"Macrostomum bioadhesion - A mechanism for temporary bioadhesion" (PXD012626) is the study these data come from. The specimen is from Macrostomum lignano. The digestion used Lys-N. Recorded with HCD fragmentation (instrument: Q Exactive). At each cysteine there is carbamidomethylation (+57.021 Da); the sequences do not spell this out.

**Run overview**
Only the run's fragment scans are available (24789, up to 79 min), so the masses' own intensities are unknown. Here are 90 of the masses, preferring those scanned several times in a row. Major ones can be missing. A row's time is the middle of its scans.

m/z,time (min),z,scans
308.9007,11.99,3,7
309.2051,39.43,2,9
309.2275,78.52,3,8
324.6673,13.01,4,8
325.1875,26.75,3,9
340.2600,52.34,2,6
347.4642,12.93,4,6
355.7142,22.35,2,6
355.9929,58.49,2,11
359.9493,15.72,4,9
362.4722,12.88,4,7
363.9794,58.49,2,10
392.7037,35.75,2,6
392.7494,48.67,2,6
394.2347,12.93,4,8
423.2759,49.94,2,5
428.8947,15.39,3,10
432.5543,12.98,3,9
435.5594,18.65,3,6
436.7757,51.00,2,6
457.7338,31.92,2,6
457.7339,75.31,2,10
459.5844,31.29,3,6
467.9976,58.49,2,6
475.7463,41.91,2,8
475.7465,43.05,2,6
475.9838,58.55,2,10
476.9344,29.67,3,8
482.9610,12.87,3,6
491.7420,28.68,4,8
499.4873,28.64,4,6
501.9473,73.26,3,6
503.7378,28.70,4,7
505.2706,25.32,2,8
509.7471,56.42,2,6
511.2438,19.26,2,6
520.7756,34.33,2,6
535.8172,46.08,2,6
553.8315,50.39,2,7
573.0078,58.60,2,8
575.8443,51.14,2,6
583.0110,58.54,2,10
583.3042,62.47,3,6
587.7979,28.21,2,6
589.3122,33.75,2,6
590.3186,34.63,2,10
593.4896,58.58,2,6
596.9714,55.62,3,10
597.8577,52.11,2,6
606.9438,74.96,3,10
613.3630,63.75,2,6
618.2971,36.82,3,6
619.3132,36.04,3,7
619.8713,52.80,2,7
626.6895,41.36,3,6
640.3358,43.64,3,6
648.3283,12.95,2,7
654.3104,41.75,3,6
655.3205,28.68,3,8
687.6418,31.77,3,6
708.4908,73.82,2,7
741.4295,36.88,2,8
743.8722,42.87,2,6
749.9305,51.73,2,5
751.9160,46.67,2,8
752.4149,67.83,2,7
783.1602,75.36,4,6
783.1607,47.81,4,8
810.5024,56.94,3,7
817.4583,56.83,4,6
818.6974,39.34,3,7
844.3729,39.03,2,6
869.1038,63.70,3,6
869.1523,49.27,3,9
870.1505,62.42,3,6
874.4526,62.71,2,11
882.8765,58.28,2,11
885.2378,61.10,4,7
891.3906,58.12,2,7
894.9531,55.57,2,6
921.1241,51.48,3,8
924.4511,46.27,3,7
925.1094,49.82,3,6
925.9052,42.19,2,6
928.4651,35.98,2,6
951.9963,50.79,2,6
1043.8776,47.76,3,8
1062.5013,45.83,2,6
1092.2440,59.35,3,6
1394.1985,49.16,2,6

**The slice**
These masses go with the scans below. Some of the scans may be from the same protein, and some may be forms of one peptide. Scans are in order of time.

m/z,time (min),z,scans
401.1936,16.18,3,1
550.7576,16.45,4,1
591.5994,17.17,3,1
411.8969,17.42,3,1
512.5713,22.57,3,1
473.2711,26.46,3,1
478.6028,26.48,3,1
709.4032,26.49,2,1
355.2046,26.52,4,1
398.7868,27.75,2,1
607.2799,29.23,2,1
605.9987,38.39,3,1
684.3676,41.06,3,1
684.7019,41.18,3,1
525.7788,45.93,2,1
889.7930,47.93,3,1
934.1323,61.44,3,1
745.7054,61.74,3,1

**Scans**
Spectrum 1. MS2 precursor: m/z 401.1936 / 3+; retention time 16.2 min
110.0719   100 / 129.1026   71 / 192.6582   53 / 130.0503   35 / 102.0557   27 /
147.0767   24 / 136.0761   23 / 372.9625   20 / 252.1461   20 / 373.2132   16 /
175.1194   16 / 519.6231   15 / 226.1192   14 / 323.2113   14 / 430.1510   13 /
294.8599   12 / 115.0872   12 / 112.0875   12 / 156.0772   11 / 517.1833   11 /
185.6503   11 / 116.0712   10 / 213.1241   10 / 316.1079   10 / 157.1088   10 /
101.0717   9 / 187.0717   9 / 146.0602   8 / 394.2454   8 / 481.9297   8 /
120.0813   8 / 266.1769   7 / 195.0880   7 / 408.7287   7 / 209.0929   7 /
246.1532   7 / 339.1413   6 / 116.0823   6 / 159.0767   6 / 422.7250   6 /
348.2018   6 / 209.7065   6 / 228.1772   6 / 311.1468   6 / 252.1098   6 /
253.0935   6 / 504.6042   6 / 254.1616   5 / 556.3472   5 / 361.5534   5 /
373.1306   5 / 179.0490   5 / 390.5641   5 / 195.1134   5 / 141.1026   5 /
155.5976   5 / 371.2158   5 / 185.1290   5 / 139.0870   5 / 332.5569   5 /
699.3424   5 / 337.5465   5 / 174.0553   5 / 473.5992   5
Fragment ions: 179.0490 y(1) | 316.1079 y(2) | 373.1306 y(3) | 187.0717 y(3)^2+ | 430.1510 y(4) | 517.1833 y(5) | 556.3472 b(6) | 102.0557 immonium E | 110.0719 immonium H
Rank 1: KLISGGESGGHC (confidence 99%)
Source protein: VWFA domain-containing protein (A0A1I8FZQ7)

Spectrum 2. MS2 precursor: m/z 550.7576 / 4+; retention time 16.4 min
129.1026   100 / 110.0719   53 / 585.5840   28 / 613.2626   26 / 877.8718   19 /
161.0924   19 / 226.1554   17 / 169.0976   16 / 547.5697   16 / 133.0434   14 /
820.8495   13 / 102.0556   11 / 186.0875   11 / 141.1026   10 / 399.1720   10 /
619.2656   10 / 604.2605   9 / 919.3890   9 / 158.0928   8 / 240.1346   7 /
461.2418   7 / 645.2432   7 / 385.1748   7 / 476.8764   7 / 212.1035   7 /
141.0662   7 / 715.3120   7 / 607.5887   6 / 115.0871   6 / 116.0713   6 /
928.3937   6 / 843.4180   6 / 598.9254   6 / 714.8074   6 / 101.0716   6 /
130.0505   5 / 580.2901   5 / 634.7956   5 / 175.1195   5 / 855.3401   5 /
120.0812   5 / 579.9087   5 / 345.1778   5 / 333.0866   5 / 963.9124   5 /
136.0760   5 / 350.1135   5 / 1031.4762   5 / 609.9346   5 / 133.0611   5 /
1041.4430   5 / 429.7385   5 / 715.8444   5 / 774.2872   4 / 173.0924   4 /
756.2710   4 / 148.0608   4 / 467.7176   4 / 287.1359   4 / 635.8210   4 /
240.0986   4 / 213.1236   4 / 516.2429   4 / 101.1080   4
Fragment ions: 350.1135 y(3) | 645.2432 y(6) | 774.2872 y(7) | 1041.4430 y(10) | 467.7176 b(7)^2+ | 1031.4762 b(8) | 516.2429 b(8)^2+ | 580.2901 b(9)^2+ | 333.0866 y(3)-NH3 | 756.2710 y(7)-H2O | 855.3401 y(8)-H2O | 240.1346 b(2)-H2O | 101.1080 a(1) | 102.0556 immonium E | 110.0719 immonium H | 133.0434 immonium C(cam)
Rank 1: KEIRCSCPKPAVETGHCNG (confidence 90%)
Source protein: VWFA domain-containing protein (A0A1I8FZQ7)

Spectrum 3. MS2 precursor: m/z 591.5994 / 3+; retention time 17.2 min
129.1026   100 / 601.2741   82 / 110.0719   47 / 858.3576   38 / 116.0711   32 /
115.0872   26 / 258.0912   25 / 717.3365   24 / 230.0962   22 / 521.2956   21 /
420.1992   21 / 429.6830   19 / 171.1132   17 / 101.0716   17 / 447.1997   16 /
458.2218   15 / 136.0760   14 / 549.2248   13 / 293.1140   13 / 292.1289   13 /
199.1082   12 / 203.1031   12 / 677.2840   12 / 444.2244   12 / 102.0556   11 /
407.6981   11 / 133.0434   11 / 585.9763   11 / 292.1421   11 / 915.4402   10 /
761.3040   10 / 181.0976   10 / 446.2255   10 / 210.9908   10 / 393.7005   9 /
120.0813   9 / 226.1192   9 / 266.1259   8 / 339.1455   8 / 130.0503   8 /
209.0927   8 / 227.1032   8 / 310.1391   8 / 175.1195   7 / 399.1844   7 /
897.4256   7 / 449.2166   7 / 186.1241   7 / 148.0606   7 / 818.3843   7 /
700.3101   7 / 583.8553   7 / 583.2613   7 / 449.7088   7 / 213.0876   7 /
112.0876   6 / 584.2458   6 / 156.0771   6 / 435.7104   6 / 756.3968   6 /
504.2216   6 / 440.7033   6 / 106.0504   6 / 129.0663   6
Fragment ions: 310.1391 y(2) | 447.1997 y(3) | 504.2216 y(4) | 601.2741 y(5) | 761.3040 y(6) | 858.3576 y(7) | 429.6830 y(7)^2+ | 186.1241 b(2) | 717.3365 b(6) | 407.6981 b(7)^2+ | 915.4402 b(8) | 458.2218 b(8)^2+ | 292.1289 y(2)-H2O | 293.1140 y(2)-NH3 | 584.2458 y(5)-NH3 | 700.3101 b(6)-NH3 | 399.1844 b(7)-NH3^2+ | 897.4256 b(8)-H2O | 449.2166 b(8)-H2O^2+ | 449.7088 b(8)-NH3^2+ | 292.1421 PGH internal | 420.1992 PGHQ internal | 549.2248 PCPGH internal | 677.2840 PCPGHQ internal | 101.0716 immonium Q | 102.0556 immonium E | 110.0719 immonium H | 133.0434 immonium C(cam) | 136.0760 immonium Y
Rank 1: KGKCNEPTPCPGHQY (confidence 99%)
Source protein: VWFA domain-containing protein (A0A1I8FZQ7)

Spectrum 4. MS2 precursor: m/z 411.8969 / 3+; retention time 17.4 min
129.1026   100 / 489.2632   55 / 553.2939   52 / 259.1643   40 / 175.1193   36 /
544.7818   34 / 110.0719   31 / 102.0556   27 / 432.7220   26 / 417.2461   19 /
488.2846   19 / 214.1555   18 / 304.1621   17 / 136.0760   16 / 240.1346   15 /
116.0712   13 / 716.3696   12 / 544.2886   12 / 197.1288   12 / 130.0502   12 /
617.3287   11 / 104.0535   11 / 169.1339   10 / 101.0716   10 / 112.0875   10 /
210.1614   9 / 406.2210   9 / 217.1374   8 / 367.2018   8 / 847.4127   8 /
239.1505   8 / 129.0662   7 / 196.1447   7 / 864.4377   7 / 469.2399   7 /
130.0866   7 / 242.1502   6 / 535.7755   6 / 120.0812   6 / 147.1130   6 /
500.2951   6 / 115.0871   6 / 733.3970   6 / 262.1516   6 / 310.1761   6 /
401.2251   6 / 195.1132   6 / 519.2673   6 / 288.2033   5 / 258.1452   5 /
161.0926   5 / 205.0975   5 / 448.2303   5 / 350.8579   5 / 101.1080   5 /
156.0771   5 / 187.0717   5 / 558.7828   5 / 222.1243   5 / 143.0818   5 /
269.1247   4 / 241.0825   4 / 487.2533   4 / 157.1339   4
Fragment ions: 175.1193 y(1) | 262.1516 y(2) | 259.1643 y(4)^2+ | 733.3970 y(6) | 367.2018 y(6)^2+ | 864.4377 y(7) | 432.7220 y(7)^2+ | 489.2632 y(8)^2+ | 553.2939 y(9)^2+ | 401.2251 y(3)-NH3 | 500.2951 y(4)-NH3 | 716.3696 y(6)-NH3 | 847.4127 y(7)-NH3 | 544.2886 y(9)-H2O^2+ | 544.7818 y(9)-NH3^2+ | 239.1505 b(2)-H2O | 240.1346 b(2)-NH3 | 101.1080 a(1) | 406.2210 precursor-NH3^3+ | 214.1555 QI-CO internal | 242.1502 QI internal | 101.0716 immonium Q | 102.0556 immonium E | 104.0535 immonium M | 112.0875 immonium R-NH3
Rank 1: KQIMSEVRSR (confidence 99%)
Source protein: Uncharacterized protein (BOX15_Mlig012489g1, A0A267EPZ4)

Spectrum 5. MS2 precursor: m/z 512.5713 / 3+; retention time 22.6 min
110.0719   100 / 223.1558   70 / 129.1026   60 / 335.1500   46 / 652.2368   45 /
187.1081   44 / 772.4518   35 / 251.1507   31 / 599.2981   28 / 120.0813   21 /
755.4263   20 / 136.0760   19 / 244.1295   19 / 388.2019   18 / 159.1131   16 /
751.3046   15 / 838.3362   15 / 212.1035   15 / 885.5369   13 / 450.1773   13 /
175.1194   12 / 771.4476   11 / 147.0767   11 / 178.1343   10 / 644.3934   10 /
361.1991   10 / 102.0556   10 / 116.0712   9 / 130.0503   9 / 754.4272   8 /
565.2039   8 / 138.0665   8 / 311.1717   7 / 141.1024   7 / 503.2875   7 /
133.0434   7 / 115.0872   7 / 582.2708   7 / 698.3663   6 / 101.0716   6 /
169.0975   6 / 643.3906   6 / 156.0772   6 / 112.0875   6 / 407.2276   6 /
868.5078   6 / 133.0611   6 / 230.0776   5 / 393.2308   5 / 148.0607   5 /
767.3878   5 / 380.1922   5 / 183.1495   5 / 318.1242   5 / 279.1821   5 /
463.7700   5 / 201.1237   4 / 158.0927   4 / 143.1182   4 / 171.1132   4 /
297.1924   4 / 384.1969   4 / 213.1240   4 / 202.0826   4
Fragment ions: 175.1194 y(1) | 335.1500 y(2) | 450.1773 y(3) | 565.2039 y(4) | 652.2368 y(5) | 751.3046 y(6) | 838.3362 y(7) | 388.2019 b(3) | 599.2981 b(5) | 698.3663 b(6) | 158.0927 y(1)-NH3 | 318.1242 y(2)-NH3 | 582.2708 b(5)-NH3 | 767.3878 b(7)-H2O | 384.1969 b(7)-H2O^2+ | 311.1717 VPN internal | 112.0875 immonium R-NH3 | 133.0434 immonium C(cam)
Rank 1: KCVPNVSVSDDCR (confidence 99%)
Source protein: VWFA domain-containing protein (A0A1I8FZQ7)

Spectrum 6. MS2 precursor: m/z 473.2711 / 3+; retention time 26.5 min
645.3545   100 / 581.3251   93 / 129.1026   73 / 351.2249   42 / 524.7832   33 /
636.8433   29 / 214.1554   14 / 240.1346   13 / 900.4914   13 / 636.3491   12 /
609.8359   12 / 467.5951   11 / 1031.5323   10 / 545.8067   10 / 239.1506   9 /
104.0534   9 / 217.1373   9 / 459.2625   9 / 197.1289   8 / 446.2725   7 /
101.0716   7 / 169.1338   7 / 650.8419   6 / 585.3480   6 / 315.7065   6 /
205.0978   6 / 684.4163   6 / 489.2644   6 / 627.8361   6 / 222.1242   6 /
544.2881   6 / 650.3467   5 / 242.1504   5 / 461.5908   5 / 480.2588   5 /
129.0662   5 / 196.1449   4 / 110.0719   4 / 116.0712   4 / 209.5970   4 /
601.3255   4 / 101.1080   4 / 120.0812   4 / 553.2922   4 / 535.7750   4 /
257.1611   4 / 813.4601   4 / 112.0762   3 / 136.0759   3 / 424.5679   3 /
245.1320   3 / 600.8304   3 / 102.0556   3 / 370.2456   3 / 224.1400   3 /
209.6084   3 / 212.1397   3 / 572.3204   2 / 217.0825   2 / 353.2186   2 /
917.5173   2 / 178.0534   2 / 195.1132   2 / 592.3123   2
Against scan 4, the neutral mass is about 184.12 Da heavier. Shifted by that mass, divided by the ion's charge: that scan's y(2) to 446.2725 (y(4) here), y(4)^2+ to 351.2249 (y(6)^2+ here), y(6) to 917.5173 (y(8) here), y(6)^2+ to 459.2625 (y(8)^2+ here), y(7)^2+ to 524.7832 (y(9)^2+ here).
Fragment ions: 446.2725 y(4) | 351.2249 y(6)^2+ | 917.5173 y(8) | 459.2625 y(8)^2+ | 524.7832 y(9)^2+ | 581.3251 y(10)^2+ | 645.3545 y(11)^2+ | 257.1611 b(2) | 370.2456 b(3) | 585.3480 y(5)-NH3 | 684.4163 y(6)-NH3 | 813.4601 y(7)-NH3 | 900.4914 y(8)-NH3 | 1031.5323 y(9)-NH3 | 572.3204 y(10)-H2O^2+ | 636.3491 y(11)-H2O^2+ | 636.8433 y(11)-NH3^2+ | 239.1506 b(2)-H2O | 240.1346 b(2)-NH3 | 353.2186 b(3)-NH3 | 101.1080 a(1) | 467.5951 precursor-NH3^3+ | 214.1554 QI-CO internal | 217.0825 SE internal | 217.1373 IM-CO internal | 242.1504 QI internal | 245.1320 IM internal | 101.0716 immonium Q | 102.0556 immonium E | 104.0534 immonium M
Rank 1: KQIMSEVRSRIA (confidence 99%)
Source protein: Uncharacterized protein (BOX15_Mlig012489g1, A0A267EPZ4)

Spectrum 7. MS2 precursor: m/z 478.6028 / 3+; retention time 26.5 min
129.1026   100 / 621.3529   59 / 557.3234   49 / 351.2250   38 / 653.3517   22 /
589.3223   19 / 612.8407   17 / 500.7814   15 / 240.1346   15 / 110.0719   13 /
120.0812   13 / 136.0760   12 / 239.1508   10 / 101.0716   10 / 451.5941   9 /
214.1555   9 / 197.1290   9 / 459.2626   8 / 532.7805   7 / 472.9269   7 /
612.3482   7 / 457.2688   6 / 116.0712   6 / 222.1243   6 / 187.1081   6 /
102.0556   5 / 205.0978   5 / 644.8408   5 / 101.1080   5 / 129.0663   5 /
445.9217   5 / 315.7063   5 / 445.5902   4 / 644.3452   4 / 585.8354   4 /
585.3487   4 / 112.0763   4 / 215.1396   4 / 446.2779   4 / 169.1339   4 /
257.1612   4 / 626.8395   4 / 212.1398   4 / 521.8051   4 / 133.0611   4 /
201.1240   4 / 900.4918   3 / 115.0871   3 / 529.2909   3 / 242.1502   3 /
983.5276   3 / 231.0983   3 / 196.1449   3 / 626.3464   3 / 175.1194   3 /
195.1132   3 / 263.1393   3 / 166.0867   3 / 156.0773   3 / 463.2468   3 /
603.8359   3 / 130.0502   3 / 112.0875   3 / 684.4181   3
Relative to scan 6, this peptide measures about 16.00 Da heavier. Recurring here: scan 6's b(2), y(6)^2+ and y(8)^2+. Shifted by that mass, divided by the ion's charge: scan 6's y(9)^2+ to 532.7805, y(10)^2+ to 589.3223, y(11)^2+ to 653.3517.
Fragment ions: 351.2250 y(6)^2+ | 459.2626 y(8)^2+ | 532.7805 y(9)^2+ | 589.3223 y(10)^2+ | 653.3517 y(11)^2+ | 257.1612 b(2) | 585.3487 y(5)-NH3 | 684.4181 y(6)-NH3 | 900.4918 y(8)-NH3 | 500.7814 y(9)-CH4SO^2+ | 557.3234 y(10)-CH4SO^2+ | 621.3529 y(11)-CH4SO^2+ | 644.3452 y(11)-H2O^2+ | 644.8408 y(11)-NH3^2+ | 239.1508 b(2)-H2O | 240.1346 b(2)-NH3 | 101.1080 a(1) | 457.2688 precursor-CH4SO^3+ | 472.9269 precursor-NH3^3+ | 101.0716 immonium Q | 102.0556 immonium E | 112.0875 immonium R-NH3
Rank 1: KQIM(ox)SEVRSRIA (confidence 99%)
Source protein: Uncharacterized protein (BOX15_Mlig012489g1, A0A267EPZ4)

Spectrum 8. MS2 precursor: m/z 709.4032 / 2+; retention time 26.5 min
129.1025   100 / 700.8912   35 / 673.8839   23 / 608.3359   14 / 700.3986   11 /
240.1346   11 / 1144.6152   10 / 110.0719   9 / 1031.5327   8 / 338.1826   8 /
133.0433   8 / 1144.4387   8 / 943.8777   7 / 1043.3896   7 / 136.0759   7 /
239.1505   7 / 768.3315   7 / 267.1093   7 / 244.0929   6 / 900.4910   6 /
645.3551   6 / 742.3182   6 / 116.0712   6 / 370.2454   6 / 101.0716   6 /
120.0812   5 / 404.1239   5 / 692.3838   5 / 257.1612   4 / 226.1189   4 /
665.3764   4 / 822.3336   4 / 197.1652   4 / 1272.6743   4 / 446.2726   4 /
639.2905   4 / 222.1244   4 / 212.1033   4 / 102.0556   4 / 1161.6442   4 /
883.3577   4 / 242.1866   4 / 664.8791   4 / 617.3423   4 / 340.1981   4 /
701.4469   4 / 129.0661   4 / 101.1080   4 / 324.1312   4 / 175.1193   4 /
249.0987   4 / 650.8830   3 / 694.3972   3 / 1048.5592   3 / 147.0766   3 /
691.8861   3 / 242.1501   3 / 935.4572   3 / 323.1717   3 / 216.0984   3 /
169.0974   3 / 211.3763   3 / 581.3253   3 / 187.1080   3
The same neutral mass as scan 6, at another charge and at about the same time. Recurring here: that scan's b(2), b(3), y(4), y(10)^2+ and y(11)^2+.
Fragment ions: 446.2726 y(4) | 701.4469 y(6) | 1048.5592 y(9) | 1161.6442 y(10) | 581.3253 y(10)^2+ | 645.3551 y(11)^2+ | 257.1612 b(2) | 370.2454 b(3) | 608.3359 b(10)^2+ | 664.8791 b(11)^2+ | 900.4910 y(8)-NH3 | 1031.5327 y(9)-NH3 | 1144.6152 y(10)-NH3 | 1272.6743 y(11)-NH3 | 239.1505 b(2)-H2O | 240.1346 b(2)-NH3 | 101.1080 a(1) | 700.3986 precursor-H2O^2+ | 700.8912 precursor-NH3^2+ | 101.0716 immonium Q | 102.0556 immonium E | 665.3764 b(11)^2+ isotope
Rank 1: KQIMSEVRSRIA (confidence 99%)
Source protein: Uncharacterized protein (BOX15_Mlig012489g1, A0A267EPZ4)

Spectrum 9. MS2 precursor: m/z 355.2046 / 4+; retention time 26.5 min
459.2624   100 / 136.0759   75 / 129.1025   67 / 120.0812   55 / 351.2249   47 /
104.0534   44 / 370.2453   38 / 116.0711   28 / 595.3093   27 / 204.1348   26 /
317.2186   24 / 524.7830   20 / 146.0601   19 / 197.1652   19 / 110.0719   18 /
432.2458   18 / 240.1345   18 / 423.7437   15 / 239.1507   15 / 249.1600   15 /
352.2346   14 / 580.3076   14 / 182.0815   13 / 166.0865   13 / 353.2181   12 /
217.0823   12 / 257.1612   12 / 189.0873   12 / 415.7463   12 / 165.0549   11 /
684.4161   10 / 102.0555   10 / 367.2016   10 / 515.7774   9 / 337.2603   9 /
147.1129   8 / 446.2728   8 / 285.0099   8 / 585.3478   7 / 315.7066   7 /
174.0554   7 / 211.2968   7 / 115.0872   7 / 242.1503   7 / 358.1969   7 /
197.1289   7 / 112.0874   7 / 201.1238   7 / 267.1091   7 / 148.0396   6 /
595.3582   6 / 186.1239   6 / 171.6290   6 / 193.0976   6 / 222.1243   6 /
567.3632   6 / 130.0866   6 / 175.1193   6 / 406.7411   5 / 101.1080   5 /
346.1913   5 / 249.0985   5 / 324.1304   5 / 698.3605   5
The same neutral mass as scan 6, in a different charge state and at about the same time. Shared peaks include that scan's b(2), b(3), y(4), y(6)^2+, y(8)^2+ and y(9)^2+.
Fragment ions: 446.2728 y(4) | 351.2249 y(6)^2+ | 415.7463 y(7)^2+ | 459.2624 y(8)^2+ | 524.7830 y(9)^2+ | 257.1612 b(2) | 370.2453 b(3) | 585.3478 y(5)-NH3 | 684.4161 y(6)-NH3 | 406.7411 y(7)-H2O^2+ | 515.7774 y(9)-H2O^2+ | 239.1507 b(2)-H2O | 240.1345 b(2)-NH3 | 352.2346 b(3)-H2O | 353.2181 b(3)-NH3 | 101.1080 a(1) | 102.0555 immonium E | 104.0534 immonium M | 112.0874 immonium R-NH3
Rank 1: KQIMSEVRSRIA (confidence 99%)
Source protein: Uncharacterized protein (BOX15_Mlig012489g1, A0A267EPZ4)

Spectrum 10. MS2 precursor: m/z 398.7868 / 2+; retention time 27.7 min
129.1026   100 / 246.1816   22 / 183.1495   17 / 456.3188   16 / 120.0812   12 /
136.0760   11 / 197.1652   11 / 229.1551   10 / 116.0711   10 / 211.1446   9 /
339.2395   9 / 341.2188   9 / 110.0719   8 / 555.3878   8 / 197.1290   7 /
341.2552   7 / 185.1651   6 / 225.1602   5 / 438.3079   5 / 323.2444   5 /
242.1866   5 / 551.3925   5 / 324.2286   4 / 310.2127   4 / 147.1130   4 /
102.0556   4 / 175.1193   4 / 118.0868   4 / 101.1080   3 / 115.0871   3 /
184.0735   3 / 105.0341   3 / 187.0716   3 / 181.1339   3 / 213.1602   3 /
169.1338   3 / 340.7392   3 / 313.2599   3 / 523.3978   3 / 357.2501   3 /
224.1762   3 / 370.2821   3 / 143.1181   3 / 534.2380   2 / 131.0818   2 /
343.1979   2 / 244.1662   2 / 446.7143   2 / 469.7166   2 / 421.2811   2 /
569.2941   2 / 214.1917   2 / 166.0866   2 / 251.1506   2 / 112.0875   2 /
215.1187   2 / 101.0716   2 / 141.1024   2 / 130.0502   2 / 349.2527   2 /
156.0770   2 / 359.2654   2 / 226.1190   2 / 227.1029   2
Fragment ions: 118.0868 y(1) | 246.1816 y(2) | 359.2654 y(3) | 456.3188 y(4) | 555.3878 y(5) | 242.1866 b(2) | 341.2552 b(3) | 438.3079 b(4) | 551.3925 b(5) | 229.1551 y(2)-NH3 | 224.1762 b(2)-H2O | 225.1602 b(2)-NH3 | 323.2444 b(3)-H2O | 324.2286 b(3)-NH3 | 421.2811 b(4)-NH3 | 211.1446 b(4)-NH3^2+ | 101.1080 a(1) | 214.1917 a(2) | 313.2599 a(3) | 523.3978 a(5) | 310.2127 IVP internal | 339.2395 PIK internal
Rank 1: KIVPIKV (confidence 99%)
Source protein: VWFA domain-containing protein (A0A1I8FZQ7)

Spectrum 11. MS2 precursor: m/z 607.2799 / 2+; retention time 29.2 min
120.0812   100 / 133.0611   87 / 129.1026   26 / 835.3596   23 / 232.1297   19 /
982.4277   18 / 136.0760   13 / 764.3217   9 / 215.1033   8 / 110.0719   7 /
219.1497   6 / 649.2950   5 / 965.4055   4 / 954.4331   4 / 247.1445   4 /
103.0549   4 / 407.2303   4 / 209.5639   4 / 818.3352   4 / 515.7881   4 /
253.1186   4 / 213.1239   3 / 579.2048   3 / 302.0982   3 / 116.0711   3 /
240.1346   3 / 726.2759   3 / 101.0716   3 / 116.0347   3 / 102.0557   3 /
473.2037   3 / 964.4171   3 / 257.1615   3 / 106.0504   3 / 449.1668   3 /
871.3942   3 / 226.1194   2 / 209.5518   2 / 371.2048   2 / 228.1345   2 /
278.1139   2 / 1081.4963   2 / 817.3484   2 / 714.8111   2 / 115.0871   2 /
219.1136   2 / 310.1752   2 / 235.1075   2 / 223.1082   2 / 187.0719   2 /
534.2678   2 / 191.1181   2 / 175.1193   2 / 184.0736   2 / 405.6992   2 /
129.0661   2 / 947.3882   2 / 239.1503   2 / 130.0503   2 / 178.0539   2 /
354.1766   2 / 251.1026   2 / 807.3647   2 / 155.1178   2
Fragment ions: 133.0611 y(1) | 232.1297 y(2) | 257.1615 b(2) | 371.2048 b(3) | 534.2678 b(4) | 649.2950 b(5) | 764.3217 b(6) | 835.3596 b(7) | 982.4277 b(8) | 1081.4963 b(9) | 116.0347 y(1)-NH3 | 215.1033 y(2)-NH3 | 239.1503 b(2)-H2O | 240.1346 b(2)-NH3 | 354.1766 b(3)-NH3 | 817.3484 b(7)-H2O | 818.3352 b(7)-NH3 | 964.4171 b(8)-H2O | 965.4055 b(8)-NH3 | 807.3647 a(7) | 954.4331 a(8) | 187.0719 DA internal | 191.1181 AF-CO internal | 219.1136 AF internal | 219.1497 FV-CO internal | 247.1445 FV internal | 278.1139 NY internal | 302.0982 DDA internal | 449.1668 DDAF internal | 101.0716 immonium Q | 120.0812 immonium F | 136.0760 immonium Y
Rank 1: KQNYDDAFVN (confidence 99%)
Source protein: Uncharacterized protein (BOX15_Mlig012489g1, A0A267EPZ4)

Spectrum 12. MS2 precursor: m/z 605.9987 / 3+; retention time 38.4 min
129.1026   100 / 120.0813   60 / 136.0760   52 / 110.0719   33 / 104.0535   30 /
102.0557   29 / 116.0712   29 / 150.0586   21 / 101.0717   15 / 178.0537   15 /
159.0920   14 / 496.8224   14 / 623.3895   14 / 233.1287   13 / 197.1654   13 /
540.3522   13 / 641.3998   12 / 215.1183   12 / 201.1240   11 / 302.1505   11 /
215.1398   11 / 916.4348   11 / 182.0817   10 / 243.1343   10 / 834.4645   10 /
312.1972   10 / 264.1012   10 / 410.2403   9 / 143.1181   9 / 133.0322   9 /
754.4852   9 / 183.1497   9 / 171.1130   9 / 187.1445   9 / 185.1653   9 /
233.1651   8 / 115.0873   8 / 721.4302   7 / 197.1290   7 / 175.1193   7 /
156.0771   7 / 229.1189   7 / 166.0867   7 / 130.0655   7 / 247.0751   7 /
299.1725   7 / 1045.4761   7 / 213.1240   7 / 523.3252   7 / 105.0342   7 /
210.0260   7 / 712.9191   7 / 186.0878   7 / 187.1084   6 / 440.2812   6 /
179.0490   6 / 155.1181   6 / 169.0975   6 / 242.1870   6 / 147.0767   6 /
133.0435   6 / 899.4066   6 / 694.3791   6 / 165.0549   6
Fragment ions: 150.0586 y(1) | 264.1012 y(2) | 242.1870 b(2) | 540.3522 b(5) | 641.3998 b(6) | 754.4852 b(7) | 712.9191 b(13)^2+ | 247.0751 y(2)-NH3 | 916.4348 y(8)-NH3 | 1045.4761 y(9)-NH3 | 410.2403 b(4)-NH3 | 523.3252 b(5)-NH3 | 623.3895 b(6)-H2O | 312.1972 b(6)-H2O^2+ | 299.1725 IAN internal | 101.0717 immonium Q | 102.0557 immonium E | 104.0535 immonium M
Rank 1: KIANLTLEGLRTNQNM (confidence 90%)
Source protein: Uncharacterized protein (BOX15_Mlig012489g1, A0A267EPZ4)

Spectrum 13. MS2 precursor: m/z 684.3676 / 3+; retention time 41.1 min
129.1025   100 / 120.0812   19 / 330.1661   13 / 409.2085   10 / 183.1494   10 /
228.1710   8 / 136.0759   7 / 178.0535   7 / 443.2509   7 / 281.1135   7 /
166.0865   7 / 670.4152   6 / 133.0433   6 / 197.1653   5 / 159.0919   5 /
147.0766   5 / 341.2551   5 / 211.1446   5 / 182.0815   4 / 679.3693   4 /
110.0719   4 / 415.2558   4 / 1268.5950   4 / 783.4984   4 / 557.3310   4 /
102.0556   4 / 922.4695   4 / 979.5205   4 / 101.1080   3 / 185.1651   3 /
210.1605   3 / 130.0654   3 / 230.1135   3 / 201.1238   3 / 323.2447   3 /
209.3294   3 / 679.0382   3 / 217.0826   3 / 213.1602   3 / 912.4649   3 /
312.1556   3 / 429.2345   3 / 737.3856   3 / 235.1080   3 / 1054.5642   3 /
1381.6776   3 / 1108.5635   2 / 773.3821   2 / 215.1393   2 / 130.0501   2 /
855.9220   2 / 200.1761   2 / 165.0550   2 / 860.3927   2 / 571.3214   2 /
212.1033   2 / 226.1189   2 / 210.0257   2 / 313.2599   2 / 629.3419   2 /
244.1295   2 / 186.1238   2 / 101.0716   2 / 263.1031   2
Fragment ions: 166.0865 y(1) | 281.1135 y(2) | 409.2085 y(3) | 737.3856 y(7) | 979.5205 y(10) | 1108.5635 y(11) | 1268.5950 y(12) | 1381.6776 y(13) | 855.9220 y(16)^2+ | 912.4649 y(17)^2+ | 228.1710 b(2) | 341.2551 b(3) | 557.3310 b(5) | 670.4152 b(6) | 783.4984 b(7) | 263.1031 y(2)-H2O | 210.1605 b(2)-H2O | 211.1446 b(2)-NH3 | 323.2447 b(3)-H2O | 1054.5642 b(9)-H2O | 101.1080 a(1) | 200.1761 a(2) | 313.2599 a(3) | 212.1033 AAS-H2O internal | 230.1135 AAS internal | 312.1556 ITD-H2O internal | 330.1661 ITD internal | 429.2345 VITD internal | 443.2509 ITDI internal | 102.0556 immonium E | 120.0812 immonium F | 133.0433 immonium C(cam)
Rank 1: KVITDILCEGGKAASVKDF (confidence 99%)
Source protein: VWFA domain-containing protein (A0A1I8FZQ7)

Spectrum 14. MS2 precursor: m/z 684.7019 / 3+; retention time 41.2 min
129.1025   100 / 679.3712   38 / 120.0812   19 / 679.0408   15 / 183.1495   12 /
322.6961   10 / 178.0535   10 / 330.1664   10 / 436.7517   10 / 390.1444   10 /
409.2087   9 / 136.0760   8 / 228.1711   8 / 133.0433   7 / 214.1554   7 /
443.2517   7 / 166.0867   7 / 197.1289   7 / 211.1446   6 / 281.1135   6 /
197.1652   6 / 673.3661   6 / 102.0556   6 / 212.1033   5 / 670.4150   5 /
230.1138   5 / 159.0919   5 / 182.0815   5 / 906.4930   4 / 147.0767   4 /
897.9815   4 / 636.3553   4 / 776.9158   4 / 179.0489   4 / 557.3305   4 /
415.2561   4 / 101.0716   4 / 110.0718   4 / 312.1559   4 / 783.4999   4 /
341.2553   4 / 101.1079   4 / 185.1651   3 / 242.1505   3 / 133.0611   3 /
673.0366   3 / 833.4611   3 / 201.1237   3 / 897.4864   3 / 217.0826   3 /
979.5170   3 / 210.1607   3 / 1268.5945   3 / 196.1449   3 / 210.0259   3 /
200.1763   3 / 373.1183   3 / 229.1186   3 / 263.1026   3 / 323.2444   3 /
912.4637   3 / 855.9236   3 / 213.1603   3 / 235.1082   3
Fragment ions: 166.0867 y(1) | 281.1135 y(2) | 409.2087 y(3) | 979.5170 y(10) | 1268.5945 y(12) | 855.9236 y(16)^2+ | 912.4637 y(17)^2+ | 228.1711 b(2) | 341.2553 b(3) | 557.3305 b(5) | 670.4150 b(6) | 783.4999 b(7) | 263.1026 y(2)-H2O | 210.1607 b(2)-H2O | 211.1446 b(2)-NH3 | 323.2444 b(3)-H2O | 101.1079 a(1) | 200.1763 a(2) | 212.1033 AAS-H2O internal | 230.1138 AAS internal | 312.1559 ITD-H2O internal | 330.1664 ITD internal | 443.2517 ITDI internal | 102.0556 immonium E | 120.0812 immonium F | 133.0433 immonium C(cam)
Rank 1: KVITDILCEGGKAASVKDF at M+1 (confidence 99%)
Source protein: VWFA domain-containing protein (A0A1I8FZQ7)

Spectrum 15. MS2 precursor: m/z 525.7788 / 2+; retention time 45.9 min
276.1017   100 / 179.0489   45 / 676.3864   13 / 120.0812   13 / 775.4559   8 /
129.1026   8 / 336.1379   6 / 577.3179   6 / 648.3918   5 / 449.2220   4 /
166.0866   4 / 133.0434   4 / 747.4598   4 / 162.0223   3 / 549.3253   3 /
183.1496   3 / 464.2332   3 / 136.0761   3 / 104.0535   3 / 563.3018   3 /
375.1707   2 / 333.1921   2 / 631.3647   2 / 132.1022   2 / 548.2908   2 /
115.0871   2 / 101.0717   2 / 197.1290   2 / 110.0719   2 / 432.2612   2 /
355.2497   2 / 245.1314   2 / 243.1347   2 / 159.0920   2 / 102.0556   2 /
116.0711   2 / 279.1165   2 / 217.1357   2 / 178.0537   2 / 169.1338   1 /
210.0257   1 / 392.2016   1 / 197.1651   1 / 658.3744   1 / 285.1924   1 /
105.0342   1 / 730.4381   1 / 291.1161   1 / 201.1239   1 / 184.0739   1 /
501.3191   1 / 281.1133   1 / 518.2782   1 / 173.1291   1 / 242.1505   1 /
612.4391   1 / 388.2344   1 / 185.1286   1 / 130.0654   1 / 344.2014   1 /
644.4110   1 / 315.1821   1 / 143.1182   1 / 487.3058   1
Fragment ions: 179.0489 y(1) | 276.1017 y(2) | 375.1707 y(3) | 333.1921 b(3) | 464.2332 b(4) | 577.3179 b(5) | 676.3864 b(6) | 775.4559 b(7) | 388.2344 b(7)^2+ | 315.1821 b(3)-H2O | 658.3744 b(6)-H2O | 549.3253 a(5) | 648.3918 a(6) | 747.4598 a(7) | 169.1338 VP-CO internal | 197.1290 VP internal | 217.1357 ML-CO internal | 245.1314 ML internal | 279.1165 FM internal | 336.1379 GFM internal | 344.2014 MLV internal | 392.2016 FML internal | 449.2220 GFML internal | 104.0535 immonium M | 120.0812 immonium F | 133.0434 immonium C(cam)
Rank 1: KGFMLVVPC (confidence 99%)
Source protein: VWFA domain-containing protein (A0A1I8FZQ7)

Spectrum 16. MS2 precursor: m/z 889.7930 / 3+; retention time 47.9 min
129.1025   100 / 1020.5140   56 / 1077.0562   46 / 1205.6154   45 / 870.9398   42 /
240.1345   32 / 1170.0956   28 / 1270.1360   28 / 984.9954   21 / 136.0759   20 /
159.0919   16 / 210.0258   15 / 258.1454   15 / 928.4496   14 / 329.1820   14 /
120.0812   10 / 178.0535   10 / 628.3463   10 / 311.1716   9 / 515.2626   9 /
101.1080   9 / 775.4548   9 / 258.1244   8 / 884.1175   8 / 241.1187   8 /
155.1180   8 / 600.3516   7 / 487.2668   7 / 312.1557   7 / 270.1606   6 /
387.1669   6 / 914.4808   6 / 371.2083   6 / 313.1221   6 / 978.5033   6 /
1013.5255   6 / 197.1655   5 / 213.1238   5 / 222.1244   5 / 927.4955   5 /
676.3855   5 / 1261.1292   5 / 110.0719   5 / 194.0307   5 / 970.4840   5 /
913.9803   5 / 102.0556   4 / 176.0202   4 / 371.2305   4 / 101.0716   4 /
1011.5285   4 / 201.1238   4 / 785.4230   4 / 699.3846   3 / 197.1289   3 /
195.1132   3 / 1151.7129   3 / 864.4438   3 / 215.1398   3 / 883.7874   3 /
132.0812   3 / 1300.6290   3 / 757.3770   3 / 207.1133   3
Fragment ions: 313.1221 y(2) | 1300.6290 y(12) | 757.3770 y(14)^2+ | 870.9398 y(16)^2+ | 928.4496 y(17)^2+ | 984.9954 y(18)^2+ | 1020.5140 y(19)^2+ | 1077.0562 y(20)^2+ | 1170.0956 y(21)^2+ | 1205.6154 y(22)^2+ | 1270.1360 y(23)^2+ | 258.1454 b(2) | 329.1820 b(3) | 515.2626 b(4) | 628.3463 b(5) | 699.3846 b(6) | 927.4955 b(8) | 1261.1292 y(23)-H2O^2+ | 240.1345 b(2)-H2O | 241.1187 b(2)-NH3 | 311.1716 b(3)-H2O | 312.1557 b(3)-NH3 | 101.1080 a(1) | 487.2668 a(4) | 600.3516 a(5) | 883.7874 precursor-H2O^3+ | 884.1175 precursor-NH3^3+ | 197.1289 IT-H2O internal | 201.1238 SI internal | 215.1398 IT internal | 258.1244 AW internal | 371.2083 AWL internal | 387.1669 EAW internal | 101.0716 immonium Q | 102.0556 immonium E | 136.0759 immonium Y | 159.0919 immonium W
Rank 1: KEAWLAIDVQGRGSITSRDLSAYM (confidence 90%)
Source protein: Uncharacterized protein (BOX15_Mlig012489g1, A0A267EPZ4)

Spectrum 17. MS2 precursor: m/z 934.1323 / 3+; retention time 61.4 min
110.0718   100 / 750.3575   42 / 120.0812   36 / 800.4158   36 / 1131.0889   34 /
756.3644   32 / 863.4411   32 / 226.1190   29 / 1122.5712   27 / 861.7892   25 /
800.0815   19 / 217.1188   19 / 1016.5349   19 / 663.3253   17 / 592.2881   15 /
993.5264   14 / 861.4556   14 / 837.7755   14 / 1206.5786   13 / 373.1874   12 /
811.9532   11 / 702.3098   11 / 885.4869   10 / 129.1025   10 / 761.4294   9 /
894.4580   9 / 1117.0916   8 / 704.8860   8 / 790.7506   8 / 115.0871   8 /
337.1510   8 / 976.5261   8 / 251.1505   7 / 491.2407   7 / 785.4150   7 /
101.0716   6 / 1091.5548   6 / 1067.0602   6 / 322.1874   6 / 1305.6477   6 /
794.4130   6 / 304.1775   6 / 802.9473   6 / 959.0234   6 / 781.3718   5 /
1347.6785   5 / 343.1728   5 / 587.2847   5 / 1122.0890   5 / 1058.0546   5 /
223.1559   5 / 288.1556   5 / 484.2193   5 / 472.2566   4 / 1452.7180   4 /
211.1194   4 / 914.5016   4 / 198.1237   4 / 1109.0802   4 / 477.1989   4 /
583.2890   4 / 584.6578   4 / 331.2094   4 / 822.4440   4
Fragment ions: 331.2094 y(3) | 491.2407 y(4) | 592.2881 y(5) | 663.3253 y(6) | 750.3575 y(7) | 863.4411 y(8) | 976.5261 y(9) | 1091.5548 y(10) | 1206.5786 y(11) | 1305.6477 y(12) | 1452.7180 y(13) | 781.3718 b(7) | 894.4580 b(8) | 993.5264 b(9) | 1122.5712 b(10) | 1347.6785 b(12) | 373.1874 PQF internal | 472.2566 PQFV internal | 477.1989 FVDD internal | 587.2847 PQFVD internal | 702.3098 PQFVDD internal | 101.0716 immonium Q | 120.0812 immonium F
Rank 1: KTSTFSELVEPQFVDDIISATCRVG at M+1 (confidence 75%) / KTSTFSELVEPQ(deam)FVDDIISATCRVG (confidence 15%)
A deamidated peptide is hard to tell from a heavier isotope of the unmodified one.
Source protein: VWFA domain-containing protein (A0A1I8FZQ7)

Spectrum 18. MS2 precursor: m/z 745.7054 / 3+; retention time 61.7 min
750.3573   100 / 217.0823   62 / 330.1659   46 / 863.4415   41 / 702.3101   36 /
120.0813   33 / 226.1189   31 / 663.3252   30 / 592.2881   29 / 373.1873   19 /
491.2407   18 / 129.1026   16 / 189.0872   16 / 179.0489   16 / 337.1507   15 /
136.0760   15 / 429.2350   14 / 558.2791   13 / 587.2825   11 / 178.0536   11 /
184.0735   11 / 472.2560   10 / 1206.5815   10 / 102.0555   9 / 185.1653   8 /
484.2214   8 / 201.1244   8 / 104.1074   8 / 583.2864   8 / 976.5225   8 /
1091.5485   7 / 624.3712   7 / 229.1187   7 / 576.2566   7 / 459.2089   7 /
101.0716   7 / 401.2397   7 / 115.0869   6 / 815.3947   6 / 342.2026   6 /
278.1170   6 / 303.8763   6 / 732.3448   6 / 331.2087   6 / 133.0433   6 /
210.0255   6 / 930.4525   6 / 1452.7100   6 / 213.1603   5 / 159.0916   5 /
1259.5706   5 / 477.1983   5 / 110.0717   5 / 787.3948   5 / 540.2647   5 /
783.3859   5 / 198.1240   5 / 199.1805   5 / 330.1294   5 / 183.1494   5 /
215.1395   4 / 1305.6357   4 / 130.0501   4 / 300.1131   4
Fragment ions: 331.2087 y(3) | 491.2407 y(4) | 592.2881 y(5) | 663.3252 y(6) | 750.3573 y(7) | 863.4415 y(8) | 976.5225 y(9) | 1091.5485 y(10) | 1206.5815 y(11) | 1305.6357 y(12) | 1452.7100 y(13) | 217.0823 b(2) | 330.1659 b(3) | 429.2350 b(4) | 558.2791 b(5) | 783.3859 b(7) | 930.4525 b(8) | 1259.5706 b(11) | 732.3448 y(7)-H2O | 540.2647 b(5)-H2O | 189.0872 a(2) | 401.2397 a(4) | 185.1653 LV-CO internal | 198.1240 PQ-CO internal | 201.1244 IS internal | 213.1603 LV internal | 226.1189 PQ internal | 229.1187 VE internal | 330.1294 VDD internal | 342.2026 ELV internal | 373.1873 PQF internal | 472.2560 PQFV internal | 477.1983 FVDD internal | 587.2825 PQFVD internal | 702.3101 PQFVDD internal | 101.0716 immonium Q | 102.0555 immonium E | 120.0813 immonium F | 133.0433 immonium C(cam)
Rank 1: SELVEPQFVDDIISATCRVG (confidence 99%)
Source protein: VWFA domain-containing protein (A0A1I8FZQ7)

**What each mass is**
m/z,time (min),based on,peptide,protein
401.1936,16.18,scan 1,KLISGGESGGHC,VWFA domain-containing protein (A0A1I8FZQ7)
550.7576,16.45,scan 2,KEIRCSCPKPAVETGHCNG,VWFA domain-containing protein (A0A1I8FZQ7)
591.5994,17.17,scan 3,KGKCNEPTPCPGHQY,VWFA domain-containing protein (A0A1I8FZQ7)
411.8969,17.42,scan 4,KQIMSEVRSR,Uncharacterized protein (A0A267EPZ4)
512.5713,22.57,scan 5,KCVPNVSVSDDCR,VWFA domain-containing protein (A0A1I8FZQ7)
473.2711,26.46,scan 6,KQIMSEVRSRIA,Uncharacterized protein (A0A267EPZ4)
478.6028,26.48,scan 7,KQIM(ox)SEVRSRIA,Uncharacterized protein (A0A267EPZ4)
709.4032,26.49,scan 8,KQIMSEVRSRIA,Uncharacterized protein (A0A267EPZ4)
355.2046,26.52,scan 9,KQIMSEVRSRIA,Uncharacterized protein (A0A267EPZ4)
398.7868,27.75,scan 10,KIVPIKV,VWFA domain-containing protein (A0A1I8FZQ7)
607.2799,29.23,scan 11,KQNYDDAFVN,Uncharacterized protein (A0A267EPZ4)
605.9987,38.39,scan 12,KIANLTLEGLRTNQNM,Uncharacterized protein (A0A267EPZ4)
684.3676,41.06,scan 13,KVITDILCEGGKAASVKDF,VWFA domain-containing protein (A0A1I8FZQ7)
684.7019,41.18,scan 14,KVITDILCEGGKAASVKDF at M+1,VWFA domain-containing protein (A0A1I8FZQ7)
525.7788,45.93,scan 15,KGFMLVVPC,VWFA domain-containing protein (A0A1I8FZQ7)
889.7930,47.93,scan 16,KEAWLAIDVQGRGSITSRDLSAYM,Uncharacterized protein (A0A267EPZ4)
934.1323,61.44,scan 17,KTSTFSELVEPQFVDDIISATCRVG at M+1 (uncertain),VWFA domain-containing protein (A0A1I8FZQ7)
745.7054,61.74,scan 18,SELVEPQFVDDIISATCRVG,VWFA domain-containing protein (A0A1I8FZQ7)

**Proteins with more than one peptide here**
- Scans 1, 2, 3, 5, 10, 13, 14, 15, 17 and 18: 9 peptides of VWFA domain-containing protein (A0A1I8FZQ7). These scans cover residues 325-343, 370-391, 558-572, 903-914, 965-990 and 1188-1212 of its 1590 residues.
- Scans 4, 6, 7, 8, 9, 11, 12 and 16: 5 peptides of Uncharacterized protein (BOX15_Mlig012489g1, A0A267EPZ4). These scans cover residues 5-28, 30-39, 67-78 and 100-115 of its 172 residues.